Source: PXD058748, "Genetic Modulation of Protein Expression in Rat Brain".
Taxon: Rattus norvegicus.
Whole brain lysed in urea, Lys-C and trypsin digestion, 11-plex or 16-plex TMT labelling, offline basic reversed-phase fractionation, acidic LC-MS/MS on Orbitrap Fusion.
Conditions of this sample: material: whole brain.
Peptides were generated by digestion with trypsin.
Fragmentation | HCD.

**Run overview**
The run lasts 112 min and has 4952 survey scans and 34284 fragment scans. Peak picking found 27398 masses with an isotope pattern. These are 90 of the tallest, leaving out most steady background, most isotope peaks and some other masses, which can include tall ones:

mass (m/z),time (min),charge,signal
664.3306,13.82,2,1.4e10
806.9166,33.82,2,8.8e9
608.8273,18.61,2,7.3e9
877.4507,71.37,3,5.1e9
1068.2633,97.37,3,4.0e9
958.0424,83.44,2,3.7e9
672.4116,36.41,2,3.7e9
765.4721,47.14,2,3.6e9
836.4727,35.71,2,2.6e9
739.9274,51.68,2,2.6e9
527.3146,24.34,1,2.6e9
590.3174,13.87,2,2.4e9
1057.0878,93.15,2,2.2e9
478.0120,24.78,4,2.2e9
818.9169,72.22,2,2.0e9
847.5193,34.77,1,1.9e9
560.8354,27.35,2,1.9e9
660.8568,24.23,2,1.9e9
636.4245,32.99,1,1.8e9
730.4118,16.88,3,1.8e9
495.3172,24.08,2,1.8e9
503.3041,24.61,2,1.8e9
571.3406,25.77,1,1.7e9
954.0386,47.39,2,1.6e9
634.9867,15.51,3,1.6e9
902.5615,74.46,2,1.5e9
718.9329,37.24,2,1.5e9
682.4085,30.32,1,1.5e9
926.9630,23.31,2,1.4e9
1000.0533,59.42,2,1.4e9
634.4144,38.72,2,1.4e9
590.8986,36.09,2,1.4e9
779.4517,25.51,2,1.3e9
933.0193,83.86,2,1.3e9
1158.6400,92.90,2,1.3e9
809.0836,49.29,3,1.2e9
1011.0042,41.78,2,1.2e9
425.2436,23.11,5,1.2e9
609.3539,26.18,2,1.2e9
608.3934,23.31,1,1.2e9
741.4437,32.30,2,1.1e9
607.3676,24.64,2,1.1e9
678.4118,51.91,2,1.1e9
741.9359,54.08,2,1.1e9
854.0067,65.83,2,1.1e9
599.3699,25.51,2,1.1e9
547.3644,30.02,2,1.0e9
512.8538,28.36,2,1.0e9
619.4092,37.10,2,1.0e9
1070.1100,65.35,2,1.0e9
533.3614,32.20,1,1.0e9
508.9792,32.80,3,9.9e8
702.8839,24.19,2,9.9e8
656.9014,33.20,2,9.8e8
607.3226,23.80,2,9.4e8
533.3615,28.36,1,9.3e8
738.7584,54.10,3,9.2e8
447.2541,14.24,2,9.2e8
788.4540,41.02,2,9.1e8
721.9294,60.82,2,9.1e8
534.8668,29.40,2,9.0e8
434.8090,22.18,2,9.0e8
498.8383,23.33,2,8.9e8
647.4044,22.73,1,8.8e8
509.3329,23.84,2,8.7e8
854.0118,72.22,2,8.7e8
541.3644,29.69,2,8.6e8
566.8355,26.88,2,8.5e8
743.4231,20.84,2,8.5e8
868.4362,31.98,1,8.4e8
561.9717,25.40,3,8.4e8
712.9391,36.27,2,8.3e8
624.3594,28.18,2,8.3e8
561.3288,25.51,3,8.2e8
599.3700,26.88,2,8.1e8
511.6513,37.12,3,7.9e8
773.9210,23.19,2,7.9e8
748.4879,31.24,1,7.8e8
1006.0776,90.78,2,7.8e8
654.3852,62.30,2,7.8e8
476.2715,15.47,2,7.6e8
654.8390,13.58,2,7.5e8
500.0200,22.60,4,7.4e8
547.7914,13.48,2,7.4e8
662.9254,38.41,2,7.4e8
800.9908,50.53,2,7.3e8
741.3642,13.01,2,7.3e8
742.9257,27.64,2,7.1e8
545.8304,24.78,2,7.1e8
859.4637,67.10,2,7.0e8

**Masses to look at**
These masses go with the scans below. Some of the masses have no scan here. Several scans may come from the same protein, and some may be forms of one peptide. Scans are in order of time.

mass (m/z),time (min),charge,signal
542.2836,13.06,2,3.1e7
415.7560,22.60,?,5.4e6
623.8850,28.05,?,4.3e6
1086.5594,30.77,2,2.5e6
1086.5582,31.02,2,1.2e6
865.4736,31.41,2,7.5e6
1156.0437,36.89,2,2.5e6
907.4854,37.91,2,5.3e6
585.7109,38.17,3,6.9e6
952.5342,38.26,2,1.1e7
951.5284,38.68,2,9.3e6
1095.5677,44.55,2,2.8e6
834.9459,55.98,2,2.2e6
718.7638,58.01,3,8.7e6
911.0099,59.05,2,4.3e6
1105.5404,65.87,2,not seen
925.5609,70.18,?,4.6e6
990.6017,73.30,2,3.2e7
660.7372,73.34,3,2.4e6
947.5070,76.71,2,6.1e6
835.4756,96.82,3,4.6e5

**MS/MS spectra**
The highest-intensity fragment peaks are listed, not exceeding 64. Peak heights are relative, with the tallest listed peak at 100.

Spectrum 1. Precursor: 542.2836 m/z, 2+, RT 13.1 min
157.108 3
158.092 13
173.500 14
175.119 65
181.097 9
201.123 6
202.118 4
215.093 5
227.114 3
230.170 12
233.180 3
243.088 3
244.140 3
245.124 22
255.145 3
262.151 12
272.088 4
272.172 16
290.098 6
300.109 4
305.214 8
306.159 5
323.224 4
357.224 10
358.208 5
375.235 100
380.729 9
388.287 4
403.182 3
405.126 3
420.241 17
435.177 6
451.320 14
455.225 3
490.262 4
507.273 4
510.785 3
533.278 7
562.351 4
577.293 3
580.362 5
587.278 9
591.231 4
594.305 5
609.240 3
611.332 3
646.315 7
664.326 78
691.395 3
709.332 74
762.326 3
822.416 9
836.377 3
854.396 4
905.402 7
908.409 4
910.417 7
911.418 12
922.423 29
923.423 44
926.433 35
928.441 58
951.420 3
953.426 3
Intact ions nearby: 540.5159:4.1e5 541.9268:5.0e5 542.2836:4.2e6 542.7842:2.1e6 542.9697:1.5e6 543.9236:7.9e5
Best candidate: (+304.21)-DSSDISR (confident, 99%)
Source protein: Rab proteins geranylgeranyltransferase component A 1 (Chm, P37727)
Assignments:
157.11 y1-H2O+
158.09 y1-NH3+
175.12 y1+
201.12 int(IS)
244.14 y2-H2O+
245.12 y2-NH3+
262.15 y2+
272.09 int(SSD-H2O)
290.10 int(SSD)
305.21 tag ion
357.22 y3-H2O+
358.21 y3-NH3+
375.24 y3+
403.18 int(SSDI)
420.24 b1+
490.26 y4+
507.27 b2+
533.28 p-H2O++
577.29 y5+
594.31 b3+
646.32 y6-H2O+
664.33 y6+
709.33 b4+
822.42 b5+

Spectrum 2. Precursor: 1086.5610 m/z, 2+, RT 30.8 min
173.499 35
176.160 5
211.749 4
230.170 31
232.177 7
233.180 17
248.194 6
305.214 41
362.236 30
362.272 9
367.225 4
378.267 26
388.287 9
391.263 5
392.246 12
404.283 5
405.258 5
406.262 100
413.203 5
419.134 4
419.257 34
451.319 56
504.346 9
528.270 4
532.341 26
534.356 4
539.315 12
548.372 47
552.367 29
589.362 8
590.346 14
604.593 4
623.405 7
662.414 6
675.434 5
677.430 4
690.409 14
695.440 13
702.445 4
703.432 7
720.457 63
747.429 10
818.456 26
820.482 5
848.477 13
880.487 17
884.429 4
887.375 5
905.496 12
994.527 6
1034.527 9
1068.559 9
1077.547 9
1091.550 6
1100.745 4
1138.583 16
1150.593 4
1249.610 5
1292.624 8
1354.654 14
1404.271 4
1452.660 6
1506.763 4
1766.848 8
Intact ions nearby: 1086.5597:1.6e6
Best candidate: (+304.21)-TPSLDSEGSNC(+57.02)PATK(+304.21) (confident, 99%)
Source protein: Agrin (Agrn, P25304)
Assignments:
305.21 tag ion
378.27 a1+
406.26 b1+
413.20 int(PSLD)
419.13 int(GSNC(+57.02))
451.32 y1+
534.36 y2-H2O+
552.37 y2+
590.35 b3+
623.41 y3+
675.43 a4+
702.45 y4-H2O+
703.43 b4+
720.46 y4+
818.46 b5+
880.49 y5+
905.50 b6+
994.53 y6+
1034.53 b7+
1077.55 p-H2O++
1091.55 b8+
1138.58 y8+
1249.61 y9-H2O+
1292.62 b10+
1354.65 y10+
1452.66 b11+
1766.85 y14+

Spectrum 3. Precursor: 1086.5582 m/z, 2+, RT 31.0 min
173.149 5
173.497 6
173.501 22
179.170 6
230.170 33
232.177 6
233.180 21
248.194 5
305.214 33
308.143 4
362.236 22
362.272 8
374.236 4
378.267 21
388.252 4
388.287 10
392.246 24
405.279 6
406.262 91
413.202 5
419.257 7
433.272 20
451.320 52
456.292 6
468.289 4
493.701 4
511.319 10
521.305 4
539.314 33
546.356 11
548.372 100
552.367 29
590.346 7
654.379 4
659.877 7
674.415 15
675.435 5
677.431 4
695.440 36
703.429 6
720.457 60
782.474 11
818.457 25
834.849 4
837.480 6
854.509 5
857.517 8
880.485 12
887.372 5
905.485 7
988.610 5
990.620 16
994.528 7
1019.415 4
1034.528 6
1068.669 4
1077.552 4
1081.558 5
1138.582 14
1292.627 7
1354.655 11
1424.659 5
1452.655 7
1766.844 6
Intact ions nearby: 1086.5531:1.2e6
The same precursor as scan 2 and at about the same time. The peaks in common include scan 2's y1+, y2+, y4+, y5+, y6+, y8+, y10+ and y14+.
Best candidate: (+304.21)-TPSLDSEGSNC(+57.02)PATK(+304.21) (confident, 99%)
Source protein: Agrin (Agrn, P25304)
Assignments:
305.21 tag ion
378.27 a1+
406.26 b1+
413.20 int(PSLD)
451.32 y1+
552.37 y2+
590.35 b3+
675.44 a4+
703.43 b4+
720.46 y4+
818.46 b5+
880.49 y5+
905.49 b6+
994.53 y6+
1034.53 b7+
1077.55 p-H2O++
1081.56 y7+
1138.58 y8+
1292.63 b10+
1354.66 y10+
1424.66 a11+
1452.66 b11+
1766.84 y14+

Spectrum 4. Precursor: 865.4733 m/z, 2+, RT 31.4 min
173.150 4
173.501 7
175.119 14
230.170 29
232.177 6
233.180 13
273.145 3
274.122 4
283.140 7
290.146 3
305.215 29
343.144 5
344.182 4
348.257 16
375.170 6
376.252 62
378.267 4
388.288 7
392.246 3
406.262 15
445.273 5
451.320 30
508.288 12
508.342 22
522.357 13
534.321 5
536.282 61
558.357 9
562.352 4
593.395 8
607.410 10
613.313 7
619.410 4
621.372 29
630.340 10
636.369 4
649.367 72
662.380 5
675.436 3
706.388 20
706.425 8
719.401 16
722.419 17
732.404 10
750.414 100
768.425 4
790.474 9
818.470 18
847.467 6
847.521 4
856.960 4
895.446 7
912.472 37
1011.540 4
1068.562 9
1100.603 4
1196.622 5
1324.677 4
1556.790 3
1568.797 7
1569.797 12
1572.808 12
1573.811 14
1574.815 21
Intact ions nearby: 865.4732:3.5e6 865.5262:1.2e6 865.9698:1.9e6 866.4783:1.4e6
Best candidate: (+304.21)-TQQGVPGQPMNLR (confident, 99%)
Source protein: Receptor-type tyrosine-protein phosphatase S (Ptprs, Q64605)
Assignments:
175.12 y1+
305.22 tag ion
378.27 a1+
406.26 b1+
534.32 b2+
613.31 y5-NH3+
630.34 y5+
662.38 b3+
719.40 b4+
790.47 a5+
818.47 b5+
856.96 p-NH3++
895.45 y8-NH3+
912.47 y8+
1011.54 y9+
1068.56 y10+
1100.60 b8+
1196.62 y11+
1324.68 y12+

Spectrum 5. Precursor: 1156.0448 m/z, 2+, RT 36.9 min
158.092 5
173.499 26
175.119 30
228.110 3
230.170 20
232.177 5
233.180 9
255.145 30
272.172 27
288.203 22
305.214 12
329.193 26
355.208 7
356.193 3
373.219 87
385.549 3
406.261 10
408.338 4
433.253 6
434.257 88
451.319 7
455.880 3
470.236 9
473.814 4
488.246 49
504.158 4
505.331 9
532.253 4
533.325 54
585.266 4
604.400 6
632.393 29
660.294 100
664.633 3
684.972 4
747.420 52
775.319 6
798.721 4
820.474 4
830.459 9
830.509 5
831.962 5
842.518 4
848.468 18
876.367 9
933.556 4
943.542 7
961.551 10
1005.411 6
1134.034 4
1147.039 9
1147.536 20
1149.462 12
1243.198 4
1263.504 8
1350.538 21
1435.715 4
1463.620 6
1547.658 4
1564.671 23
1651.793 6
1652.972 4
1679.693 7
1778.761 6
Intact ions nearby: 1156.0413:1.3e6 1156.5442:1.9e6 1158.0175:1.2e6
Best candidate: (+304.21)-EVVDTLSNGSETDGDDTPR (confident, 99%)
Source protein: Trafficking protein particle complex subunit 12 (Trappc12, D3ZE49)
Assignments:
158.09 y1-NH3+
175.12 y1+
255.15 y2-NH3+
272.17 y2+
305.21 tag ion
355.21 y3-H2O+
356.19 y3-NH3+
373.22 y3+
406.26 a1+
434.26 b1+
470.24 y4-H2O+
488.25 y4+
505.33 a2+
533.33 b2+
585.27 y5-H2O+
604.40 a3+
632.39 b3+
660.29 y6+
747.42 b4+
775.32 y7+
820.47 a5+
830.46 b5-H2O+
848.47 b5+
876.37 y8+
933.56 a6+
943.54 b6-H2O+
961.55 b6+
1005.41 y9+
1147.04 p-H2O++
1147.54 p-NH3++
1149.46 y11+
1263.50 y12+
1350.54 y13+
1435.72 b11+
1463.62 y14+
1564.67 y15+
1651.79 b13+
1679.69 y16+
1778.76 y17+

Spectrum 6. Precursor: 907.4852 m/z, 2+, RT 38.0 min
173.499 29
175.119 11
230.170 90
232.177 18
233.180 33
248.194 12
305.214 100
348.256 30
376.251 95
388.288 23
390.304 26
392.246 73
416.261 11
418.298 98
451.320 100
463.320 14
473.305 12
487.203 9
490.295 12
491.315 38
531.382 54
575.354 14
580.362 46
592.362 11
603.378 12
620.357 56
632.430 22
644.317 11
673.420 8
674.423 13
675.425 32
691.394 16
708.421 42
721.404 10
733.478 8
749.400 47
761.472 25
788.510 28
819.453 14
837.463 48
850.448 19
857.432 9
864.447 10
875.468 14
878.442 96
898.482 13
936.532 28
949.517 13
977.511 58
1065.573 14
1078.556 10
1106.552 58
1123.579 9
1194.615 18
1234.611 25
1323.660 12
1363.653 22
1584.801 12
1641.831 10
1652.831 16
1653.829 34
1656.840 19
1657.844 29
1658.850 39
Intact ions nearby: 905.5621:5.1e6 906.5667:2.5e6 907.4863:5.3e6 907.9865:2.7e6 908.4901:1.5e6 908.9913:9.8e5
Best candidate: (+304.21)-SVEEEVEQEK(+304.21) (confident, 99%)
Source protein: Intraflagellar transport 74 homolog (Chlamydomonas) (Ift74, F7FIM8)
Assignments:
305.21 tag ion
392.25 b1+
451.32 y1+
463.32 a2+
473.31 b2-H2O+
487.20 int(VEEE)
491.32 b2+
580.36 y2+
592.36 a3+
620.36 b3+
691.39 y3-NH3+
708.42 y3+
721.40 a4+
749.40 b4+
819.45 y4-H2O+
837.46 y4+
850.45 a5+
878.44 b5+
898.48 p-H2O++
936.53 y5+
949.52 a6+
977.51 b6+
1065.57 y6+
1078.56 a7+
1106.55 b7+
1194.62 y7+
1234.61 b8+
1323.66 y8+
1363.65 b9+

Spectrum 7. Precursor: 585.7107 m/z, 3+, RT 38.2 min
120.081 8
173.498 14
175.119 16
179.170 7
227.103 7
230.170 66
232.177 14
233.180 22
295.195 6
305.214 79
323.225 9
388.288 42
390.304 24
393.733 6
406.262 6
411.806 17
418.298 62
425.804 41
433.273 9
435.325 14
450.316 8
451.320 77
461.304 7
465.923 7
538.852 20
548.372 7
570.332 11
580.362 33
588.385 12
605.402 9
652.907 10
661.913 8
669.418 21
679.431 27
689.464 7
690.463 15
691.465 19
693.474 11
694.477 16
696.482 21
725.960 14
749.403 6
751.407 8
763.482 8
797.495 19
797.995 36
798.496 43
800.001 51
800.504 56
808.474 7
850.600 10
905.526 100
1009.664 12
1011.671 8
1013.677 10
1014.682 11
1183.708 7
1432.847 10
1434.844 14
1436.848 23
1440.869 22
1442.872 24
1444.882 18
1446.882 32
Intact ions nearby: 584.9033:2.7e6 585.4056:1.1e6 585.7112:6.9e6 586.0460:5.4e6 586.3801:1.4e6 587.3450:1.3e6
Best candidate: (+304.21)-LK(+304.21)PEVEK(+304.21) (confident, 99%)
Source protein: 1-phosphatidylinositol 4,5-bisphosphate phosphodiesterase beta-4 (Plcb4, Q9QW07)
Assignments:
305.21 tag ion
390.30 a1+
418.30 b1+
425.80 b2++
451.32 y1+
538.85 b4++
580.36 y2+
588.39 b5++
652.91 b6++
669.42 y6++
679.43 y3+
808.47 y4+
850.60 b2+
905.53 y5+

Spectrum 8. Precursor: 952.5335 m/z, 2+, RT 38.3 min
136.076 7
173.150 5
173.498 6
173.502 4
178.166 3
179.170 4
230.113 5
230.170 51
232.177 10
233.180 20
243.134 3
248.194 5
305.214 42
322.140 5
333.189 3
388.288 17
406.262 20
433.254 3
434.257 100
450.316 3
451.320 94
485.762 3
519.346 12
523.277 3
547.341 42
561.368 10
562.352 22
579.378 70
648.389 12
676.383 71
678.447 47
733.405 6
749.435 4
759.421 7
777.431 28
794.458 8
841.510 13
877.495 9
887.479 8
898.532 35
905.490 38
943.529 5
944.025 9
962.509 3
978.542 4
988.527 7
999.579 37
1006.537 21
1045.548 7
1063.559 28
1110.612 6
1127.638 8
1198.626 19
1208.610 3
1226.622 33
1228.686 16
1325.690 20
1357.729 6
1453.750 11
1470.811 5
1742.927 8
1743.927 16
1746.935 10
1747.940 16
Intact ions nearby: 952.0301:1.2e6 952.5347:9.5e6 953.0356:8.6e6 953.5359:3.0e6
Best candidate: (+304.21)-ELETQTGYVQK(+304.21) (confident, 99%)
Source protein: Janus kinase and microtubule interacting protein 2 (Jakmip2, A0A0G2JT21)
Assignments:
136.08 imm. Y
230.11 int(TQ)
243.13 int(LE)
305.21 tag ion
322.14 int(TGY)
406.26 a1+
434.26 b1+
451.32 y1+
519.35 a2+
547.34 b2+
561.37 y2-H2O+
562.35 y2-NH3+
579.38 y2+
648.39 a3+
676.38 b3+
678.45 y3+
749.44 a4+
759.42 b4-H2O+
777.43 b4+
841.51 y4+
877.50 a5+
887.48 b5-H2O+
898.53 y5+
905.49 b5+
943.53 p-H2O++
944.03 p-NH3++
978.54 a6+
988.53 b6-H2O+
999.58 y6+
1006.54 b6+
1045.55 b7-H2O+
1063.56 b7+
1110.61 y7-NH3+
1127.64 y7+
1198.63 a8+
1208.61 b8-H2O+
1226.62 b8+
1228.69 y8+
1325.69 b9+
1357.73 y9+
1453.75 b10+
1470.81 y10+

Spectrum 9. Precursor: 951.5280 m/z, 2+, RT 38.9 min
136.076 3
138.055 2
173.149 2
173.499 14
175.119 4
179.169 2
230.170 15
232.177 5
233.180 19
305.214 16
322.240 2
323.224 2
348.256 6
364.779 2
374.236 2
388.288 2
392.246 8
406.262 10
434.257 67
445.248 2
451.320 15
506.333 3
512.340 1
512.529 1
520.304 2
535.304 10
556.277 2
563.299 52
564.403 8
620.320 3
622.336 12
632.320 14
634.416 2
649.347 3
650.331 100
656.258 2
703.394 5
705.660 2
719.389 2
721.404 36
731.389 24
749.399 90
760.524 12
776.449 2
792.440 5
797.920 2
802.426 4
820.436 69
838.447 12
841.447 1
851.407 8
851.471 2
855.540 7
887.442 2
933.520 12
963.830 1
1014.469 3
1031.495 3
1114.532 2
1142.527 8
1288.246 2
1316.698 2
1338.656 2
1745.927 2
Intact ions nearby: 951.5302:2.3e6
Best candidate: (+304.21)-SQESDYQPVIK(+304.21) (fairly confident, 90%)
Source protein: Intraflagellar transport 74 homolog (Chlamydomonas) (Ift74, F7FIM8)
Assignments:
136.08 imm. Y
305.21 tag ion
392.25 b1+
451.32 y1+
520.30 b2+
564.40 y2+
632.32 b3-NH3+
649.35 b3+
760.52 y4+
851.41 b5+
1014.47 b6+
1114.53 a7+
1142.53 b7+
1338.66 b9+

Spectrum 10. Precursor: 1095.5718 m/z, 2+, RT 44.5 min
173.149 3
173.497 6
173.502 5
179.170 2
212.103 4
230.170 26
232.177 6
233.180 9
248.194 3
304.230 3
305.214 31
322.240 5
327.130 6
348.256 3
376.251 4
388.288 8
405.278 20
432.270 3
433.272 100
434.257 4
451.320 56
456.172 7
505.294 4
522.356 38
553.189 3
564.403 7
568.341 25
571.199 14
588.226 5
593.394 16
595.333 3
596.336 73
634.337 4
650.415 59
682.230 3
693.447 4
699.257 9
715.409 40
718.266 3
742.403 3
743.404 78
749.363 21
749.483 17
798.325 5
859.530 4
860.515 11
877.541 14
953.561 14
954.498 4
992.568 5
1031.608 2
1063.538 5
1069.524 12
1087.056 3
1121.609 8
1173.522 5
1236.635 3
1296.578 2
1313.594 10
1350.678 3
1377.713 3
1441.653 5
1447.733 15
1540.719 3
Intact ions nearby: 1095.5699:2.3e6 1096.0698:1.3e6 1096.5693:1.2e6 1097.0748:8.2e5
Best candidate: (+304.21)-QYFPNDEDQVGAAK(+304.21) (confident, 99%)
Source protein: Prolyl 4-hydroxylase subunit alpha-1 (P4ha1, P54001)
Assignments:
212.10 int(PN)
305.21 tag ion
327.13 int(PND)
405.28 a1+
433.27 b1+
451.32 y1+
456.17 int(PNDE)
522.36 y2+
568.34 a2+
571.20 int(PNDED)
593.39 y3+
596.34 b2+
650.42 y4+
699.26 int(PNDEDQ)
715.41 a3+
743.40 b3+
749.48 y5+
860.52 y6-NH3+
877.54 y6+
954.50 b5+
992.57 y7+
1069.52 b6+
1087.06 p-NH3++
1121.61 y8+
1236.64 y9+
1296.58 b8-NH3+
1313.59 b8+
1350.68 y10+
1441.65 b9+
1447.73 y11+
1540.72 b10+
Probably co-isolated: (+304.21)-AEEDPM(+15.99)EDPYELK(+304.21) [z=2] - b2+ 505.29, y2+ 564.40, b3+ 634.34, y3+ 693.45, b4+ 749.36, y5+ 953.56

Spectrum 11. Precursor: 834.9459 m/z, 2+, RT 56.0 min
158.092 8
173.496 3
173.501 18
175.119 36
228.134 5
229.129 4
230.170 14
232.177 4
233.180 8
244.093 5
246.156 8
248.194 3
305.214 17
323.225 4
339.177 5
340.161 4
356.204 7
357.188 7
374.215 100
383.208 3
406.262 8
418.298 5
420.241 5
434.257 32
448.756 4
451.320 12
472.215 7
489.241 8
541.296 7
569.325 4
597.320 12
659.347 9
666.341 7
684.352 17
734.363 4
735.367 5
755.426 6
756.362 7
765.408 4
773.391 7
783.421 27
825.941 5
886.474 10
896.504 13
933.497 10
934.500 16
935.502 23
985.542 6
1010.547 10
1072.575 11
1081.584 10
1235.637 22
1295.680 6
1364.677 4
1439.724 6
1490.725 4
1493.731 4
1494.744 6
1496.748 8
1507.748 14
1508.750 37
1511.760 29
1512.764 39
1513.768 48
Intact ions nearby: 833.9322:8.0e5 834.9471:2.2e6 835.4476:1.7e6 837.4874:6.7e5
Best candidate: (+304.21)-EYSVLNAVDQAR (confident, 99%)
Source protein: Utrophin (Utrn, G3V7L1)
Assignments:
158.09 y1-NH3+
175.12 y1+
228.13 int(LN)
229.13 y2-NH3+
244.09 int(DQ)
246.16 y2+
305.21 tag ion
356.20 y3-H2O+
357.19 y3-NH3+
374.22 y3+
406.26 a1+
434.26 b1+
472.22 y4-NH3+
489.24 y4+
569.33 a2+
597.32 b2+
659.35 y6+
666.34 b3-H2O+
684.35 b3+
755.43 a4+
756.36 y7-NH3+
765.41 b4-H2O+
773.39 y7+
783.42 b4+
825.94 p-H2O++
886.47 y8+
896.50 b5+
985.54 y9+
1010.55 b6+
1072.58 y10+
1081.58 b7+
1235.64 y11+
1295.68 b9+

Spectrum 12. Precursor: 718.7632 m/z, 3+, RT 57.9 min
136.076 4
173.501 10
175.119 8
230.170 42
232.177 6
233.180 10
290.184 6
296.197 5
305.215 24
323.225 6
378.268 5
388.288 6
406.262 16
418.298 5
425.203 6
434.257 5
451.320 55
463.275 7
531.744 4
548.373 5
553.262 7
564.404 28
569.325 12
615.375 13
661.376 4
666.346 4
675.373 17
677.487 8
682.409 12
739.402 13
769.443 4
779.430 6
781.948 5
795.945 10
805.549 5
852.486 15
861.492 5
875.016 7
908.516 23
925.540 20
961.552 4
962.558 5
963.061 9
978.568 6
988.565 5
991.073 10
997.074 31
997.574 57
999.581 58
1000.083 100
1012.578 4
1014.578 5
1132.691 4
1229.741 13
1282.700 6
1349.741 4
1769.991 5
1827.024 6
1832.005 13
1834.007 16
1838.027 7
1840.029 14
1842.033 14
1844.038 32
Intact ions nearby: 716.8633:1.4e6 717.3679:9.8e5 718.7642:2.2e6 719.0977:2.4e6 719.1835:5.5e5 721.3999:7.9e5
Best candidate: (+304.21)-TYLSRPPTEQLLK(+304.21) (confident, 99%)
Source protein: Misshapen-like kinase 1 (Mink1, F1LP90)
Assignments:
136.08 imm. Y
305.22 tag ion
378.27 a1+
406.26 b1+
425.20 int(PPTE)
451.32 y1+
463.28 b5++
553.26 int(PPTEQ)
564.40 y2+
569.33 b2+
615.38 y8++
666.35 int(PPTEQL)
675.37 b9++
677.49 y3+
682.41 b3+
739.40 b10++
769.44 b4+
795.95 b11++
805.55 y4+
852.49 b12++
875.02 y12++
908.52 b5-NH3+
925.54 b5+
1132.69 y7+
1229.74 y8+
1349.74 b9+

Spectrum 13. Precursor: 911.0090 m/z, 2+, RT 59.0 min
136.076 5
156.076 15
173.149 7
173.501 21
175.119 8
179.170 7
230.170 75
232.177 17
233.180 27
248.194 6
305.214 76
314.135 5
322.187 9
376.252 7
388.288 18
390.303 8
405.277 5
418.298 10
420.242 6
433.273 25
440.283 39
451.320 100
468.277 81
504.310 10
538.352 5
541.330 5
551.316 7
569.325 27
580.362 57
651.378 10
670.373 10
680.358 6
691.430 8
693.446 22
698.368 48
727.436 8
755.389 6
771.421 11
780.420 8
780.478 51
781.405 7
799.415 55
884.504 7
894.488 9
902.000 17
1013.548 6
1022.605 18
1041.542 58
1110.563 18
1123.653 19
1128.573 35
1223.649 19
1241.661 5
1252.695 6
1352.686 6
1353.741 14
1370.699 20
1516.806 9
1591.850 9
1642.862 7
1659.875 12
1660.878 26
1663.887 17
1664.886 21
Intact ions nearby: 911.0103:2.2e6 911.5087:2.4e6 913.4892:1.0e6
Best candidate: (+304.21)-YTETLESIEK(+304.21) (confident, 99%)
Source protein: Vav guanine nucleotide exchange factor 3 (Vav3, F1LWB1)
Assignments:
136.08 imm. Y
305.21 tag ion
440.28 a1+
451.32 y1+
468.28 b1+
541.33 a2+
551.32 b2-H2O+
569.33 b2+
580.36 y2+
670.37 a3+
680.36 b3-H2O+
693.45 y3+
698.37 b3+
771.42 a4+
780.48 y4+
781.41 b4-H2O+
799.42 b4+
894.49 b5-H2O+
902.00 p-H2O++
1013.55 a6+
1022.61 y6+
1041.54 b6+
1110.56 b7-H2O+
1123.65 y7+
1128.57 b7+
1223.65 b8-H2O+
1241.66 b8+
1252.70 y8+
1352.69 b9-H2O+
1353.74 y9+
1370.70 b9+

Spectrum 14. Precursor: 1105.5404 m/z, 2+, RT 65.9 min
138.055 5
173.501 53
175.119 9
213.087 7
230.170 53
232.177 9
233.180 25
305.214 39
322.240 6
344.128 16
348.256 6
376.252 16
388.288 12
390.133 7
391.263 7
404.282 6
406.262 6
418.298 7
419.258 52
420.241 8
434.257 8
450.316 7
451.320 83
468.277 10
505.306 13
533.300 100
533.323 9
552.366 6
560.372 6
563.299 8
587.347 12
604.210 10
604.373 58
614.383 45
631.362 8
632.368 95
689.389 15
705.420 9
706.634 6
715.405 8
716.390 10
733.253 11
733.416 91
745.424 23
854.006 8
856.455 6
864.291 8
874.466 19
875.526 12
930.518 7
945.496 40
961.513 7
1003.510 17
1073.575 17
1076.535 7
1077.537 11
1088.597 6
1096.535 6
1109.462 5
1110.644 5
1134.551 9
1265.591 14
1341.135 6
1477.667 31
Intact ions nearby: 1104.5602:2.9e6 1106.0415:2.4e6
Best candidate: (+304.21)-NNVTPDMMEEMYK(+304.21) (confident, 99%)
Source protein: Large ribosomal subunit protein uL18 (Rpl5, P09895)
Assignments:
213.09 int(PD)
305.21 tag ion
344.13 int(PDM)
390.13 int(MEE)
391.26 a1+
419.26 b1+
451.32 y1+
505.31 a2+
533.30 b2+
604.21 int(PDMME)
604.37 a3+
614.38 y2+
632.37 b3+
705.42 a4+
715.41 b4-H2O+
716.39 b4-NH3+
733.25 int(PDMMEE)
733.42 b4+
745.42 y3+
856.46 y4-H2O+
874.47 y4+
945.50 b6+
1003.51 y5+
1076.54 b7+
1096.54 p-H2O++
1134.55 y6+
1265.59 y7+
1477.67 y9+

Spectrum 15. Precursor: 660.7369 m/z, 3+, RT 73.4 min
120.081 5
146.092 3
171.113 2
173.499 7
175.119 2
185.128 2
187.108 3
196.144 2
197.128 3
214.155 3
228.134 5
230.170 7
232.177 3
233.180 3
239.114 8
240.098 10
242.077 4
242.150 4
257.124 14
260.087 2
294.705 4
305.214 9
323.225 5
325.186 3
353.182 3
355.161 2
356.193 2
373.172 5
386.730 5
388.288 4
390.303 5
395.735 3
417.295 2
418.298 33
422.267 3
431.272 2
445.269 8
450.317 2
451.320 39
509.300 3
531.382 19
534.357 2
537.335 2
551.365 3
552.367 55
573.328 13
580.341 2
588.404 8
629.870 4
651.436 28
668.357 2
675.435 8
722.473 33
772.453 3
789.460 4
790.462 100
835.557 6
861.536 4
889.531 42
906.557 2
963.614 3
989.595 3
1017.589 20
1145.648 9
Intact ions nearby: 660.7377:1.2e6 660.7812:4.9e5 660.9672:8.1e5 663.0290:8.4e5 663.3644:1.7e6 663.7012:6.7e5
Best candidate: (+304.21)-ILGSDVQQIAVTK(+304.21) (confident, 99%)
Source protein: Plasminogen (Plg, Q01177)
Assignments:
171.11 int(LG)
185.13 int(IA)
214.16 int(QI-CO)
228.13 int(VQ)
242.08 int(GSD-H2O)
242.15 int(QI)
257.12 int(QQ)
260.09 int(GSD)
305.21 tag ion
356.19 int(VQQ)
373.17 int(LGSD)
390.30 a1+
418.30 b1+
451.32 y1+
531.38 b2+
534.36 y2-H2O+
537.34 y7-H2O++
552.37 y2+
588.40 b3+
651.44 y3+
675.44 b4+
722.47 y4+
772.45 b5-H2O+
790.46 b5+
835.56 y5+
861.54 a6+
889.53 b6+
963.61 y6+
989.60 a7+
1017.59 b7+
1145.65 b8+

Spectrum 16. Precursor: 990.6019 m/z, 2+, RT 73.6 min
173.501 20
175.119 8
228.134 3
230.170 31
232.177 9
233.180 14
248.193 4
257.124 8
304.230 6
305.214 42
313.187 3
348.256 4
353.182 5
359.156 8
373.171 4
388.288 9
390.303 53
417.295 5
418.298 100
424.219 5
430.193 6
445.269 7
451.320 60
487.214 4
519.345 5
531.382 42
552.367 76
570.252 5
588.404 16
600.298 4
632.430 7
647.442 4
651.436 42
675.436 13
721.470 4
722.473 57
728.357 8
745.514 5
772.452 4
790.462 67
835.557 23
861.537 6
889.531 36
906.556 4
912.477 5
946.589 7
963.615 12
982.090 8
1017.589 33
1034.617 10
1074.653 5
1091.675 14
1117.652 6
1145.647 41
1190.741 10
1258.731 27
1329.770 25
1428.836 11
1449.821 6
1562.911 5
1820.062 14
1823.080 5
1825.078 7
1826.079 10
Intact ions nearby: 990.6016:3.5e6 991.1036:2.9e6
Same neutral mass as scan 15, at another charge and at about the same time. The peaks in common include scan 15's b7+, b8+, y1+, y2+, y3+, y4+, y5+ and y6+.
Best candidate: (+304.21)-ILGSDVQQIAVTK(+304.21) (confident, 99%)
Source protein: Plasminogen (Plg, Q01177)
Assignments:
228.13 int(VQ)
257.12 int(QQ)
305.21 tag ion
313.19 int(QIA)
359.16 int(GSDV)
373.17 int(LGSD)
390.30 a1+
418.30 b1+
430.19 int(SDVQ)
451.32 y1+
531.38 b2+
552.37 y2+
588.40 b3+
647.44 a4+
651.44 y3+
675.44 b4+
722.47 y4+
772.45 b5-H2O+
790.46 b5+
835.56 y5+
861.54 a6+
889.53 b6+
946.59 y6-NH3+
963.62 y6+
982.09 p-NH3++
1017.59 b7+
1074.65 y7-NH3+
1091.68 y7+
1117.65 a8+
1145.65 b8+
1190.74 y8+
1258.73 b9+
1329.77 b10+
1428.84 b11+
1449.82 y11+
1562.91 y12+

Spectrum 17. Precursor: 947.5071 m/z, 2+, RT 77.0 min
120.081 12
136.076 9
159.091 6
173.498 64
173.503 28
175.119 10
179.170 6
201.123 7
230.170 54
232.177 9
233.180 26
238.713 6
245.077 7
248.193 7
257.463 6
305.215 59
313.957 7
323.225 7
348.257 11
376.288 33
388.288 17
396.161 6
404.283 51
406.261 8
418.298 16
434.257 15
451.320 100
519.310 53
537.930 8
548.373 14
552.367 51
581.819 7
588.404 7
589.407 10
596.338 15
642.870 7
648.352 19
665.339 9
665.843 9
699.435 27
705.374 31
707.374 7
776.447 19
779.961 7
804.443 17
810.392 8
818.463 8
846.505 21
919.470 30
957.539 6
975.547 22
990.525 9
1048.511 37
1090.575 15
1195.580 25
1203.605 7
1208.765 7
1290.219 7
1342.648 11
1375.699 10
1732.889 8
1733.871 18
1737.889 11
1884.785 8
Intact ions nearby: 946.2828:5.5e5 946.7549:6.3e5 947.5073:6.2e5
Best candidate: (+304.21)-VDEGVDEFFTK(+304.21) (confident, 99%)
Source protein: Capping protein regulator and myosin 1 linker 1 (Carmil1, A0A8I6A2B1)
Assignments:
120.08 imm. F
245.08 int(DE)
305.22 tag ion
376.29 a1+
404.28 b1+
451.32 y1+
519.31 b2+
552.37 y2+
648.35 b3+
699.44 y3+
705.37 b4+
776.45 a5+
804.44 b5+
846.51 y4+
919.47 b6+
957.54 y5-H2O+
975.55 y5+
1048.51 b7+
1090.58 y6+
1195.58 b8+
1342.65 b9+
1375.70 y9+

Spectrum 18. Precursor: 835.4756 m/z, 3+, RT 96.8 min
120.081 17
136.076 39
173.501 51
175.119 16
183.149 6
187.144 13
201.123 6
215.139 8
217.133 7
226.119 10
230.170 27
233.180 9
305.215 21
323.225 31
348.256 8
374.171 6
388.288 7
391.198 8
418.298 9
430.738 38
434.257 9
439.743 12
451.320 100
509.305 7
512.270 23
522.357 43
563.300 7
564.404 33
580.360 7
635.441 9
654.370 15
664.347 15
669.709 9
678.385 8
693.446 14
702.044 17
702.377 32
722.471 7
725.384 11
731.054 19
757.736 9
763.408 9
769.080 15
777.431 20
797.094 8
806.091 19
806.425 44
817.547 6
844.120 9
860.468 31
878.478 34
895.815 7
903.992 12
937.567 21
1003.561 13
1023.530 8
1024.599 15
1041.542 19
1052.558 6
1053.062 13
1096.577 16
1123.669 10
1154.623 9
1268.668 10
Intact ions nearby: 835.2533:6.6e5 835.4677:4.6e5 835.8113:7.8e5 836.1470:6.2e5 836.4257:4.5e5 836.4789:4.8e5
Best candidate: (+304.21)-EETLTYLNIVSPFELK(+304.21) (confident, 99%)
Source protein: E3 ubiquitin-protein ligase RNF14 (Rnf14, A6J3G1)
Assignments:
120.08 imm. F
136.08 imm. Y
305.22 tag ion
374.17 int(PFE)
391.20 int(YLN)
434.26 b1+
451.32 y1+
563.30 b2+
564.40 y2+
664.35 b3+
693.45 y3+
777.43 b4+
860.47 b5-H2O+
878.48 b5+
937.57 y5+
1023.53 b6-H2O+
1024.60 y6+
1041.54 b6+
1123.67 y7+
1154.62 b7+
1268.67 b8+

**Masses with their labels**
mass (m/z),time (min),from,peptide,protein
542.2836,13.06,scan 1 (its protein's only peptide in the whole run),(+304.21)-DSSDISR,Chm (rests on one peptide)
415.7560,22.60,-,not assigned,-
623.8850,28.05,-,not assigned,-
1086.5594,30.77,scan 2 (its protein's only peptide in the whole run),(+304.21)-TPSLDSEGSNC(+57.02)PATK(+304.21),Agrn (rests on one peptide)
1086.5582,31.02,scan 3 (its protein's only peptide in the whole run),(+304.21)-TPSLDSEGSNC(+57.02)PATK(+304.21),Agrn (rests on one peptide)
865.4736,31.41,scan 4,(+304.21)-TQQGVPGQPMNLR,Ptprs
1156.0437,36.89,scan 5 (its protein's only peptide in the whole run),(+304.21)-EVVDTLSNGSETDGDDTPR,Trappc12 (rests on one peptide)
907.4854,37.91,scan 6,(+304.21)-SVEEEVEQEK(+304.21),Ift74
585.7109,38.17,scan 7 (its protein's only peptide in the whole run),(+304.21)-LK(+304.21)PEVEK(+304.21),Plcb4 (rests on one peptide)
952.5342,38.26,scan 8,(+304.21)-ELETQTGYVQK(+304.21),Jakmip2
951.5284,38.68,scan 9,(+304.21)-SQESDYQPVIK(+304.21),Ift74
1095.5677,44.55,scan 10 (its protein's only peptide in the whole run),(+304.21)-QYFPNDEDQVGAAK(+304.21),P4ha1 (rests on one peptide)
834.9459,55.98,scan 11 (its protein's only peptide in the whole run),(+304.21)-EYSVLNAVDQAR,Utrn (rests on one peptide)
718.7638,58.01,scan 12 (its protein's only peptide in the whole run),(+304.21)-TYLSRPPTEQLLK(+304.21),Mink1 (rests on one peptide)
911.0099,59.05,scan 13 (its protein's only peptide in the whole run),(+304.21)-YTETLESIEK(+304.21),Vav3 (rests on one peptide)
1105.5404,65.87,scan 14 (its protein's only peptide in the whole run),(+304.21)-NNVTPDMMEEMYK(+304.21),Rpl5 (rests on one peptide)
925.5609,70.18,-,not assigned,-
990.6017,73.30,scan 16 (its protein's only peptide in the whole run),(+304.21)-ILGSDVQQIAVTK(+304.21),Plg (rests on one peptide)
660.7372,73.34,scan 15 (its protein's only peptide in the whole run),(+304.21)-ILGSDVQQIAVTK(+304.21),Plg (rests on one peptide)
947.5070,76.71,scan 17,(+304.21)-VDEGVDEFFTK(+304.21),Carmil1
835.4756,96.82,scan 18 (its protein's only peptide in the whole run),(+304.21)-EETLTYLNIVSPFELK(+304.21),Rnf14 (rests on one peptide)

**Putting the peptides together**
- Scans 6 and 9: 2 peptides of Intraflagellar transport 74 homolog (Chlamydomonas) (Ift74, F7FIM8). These scans cover residues 203-212 and 567-577 of its 600 residues.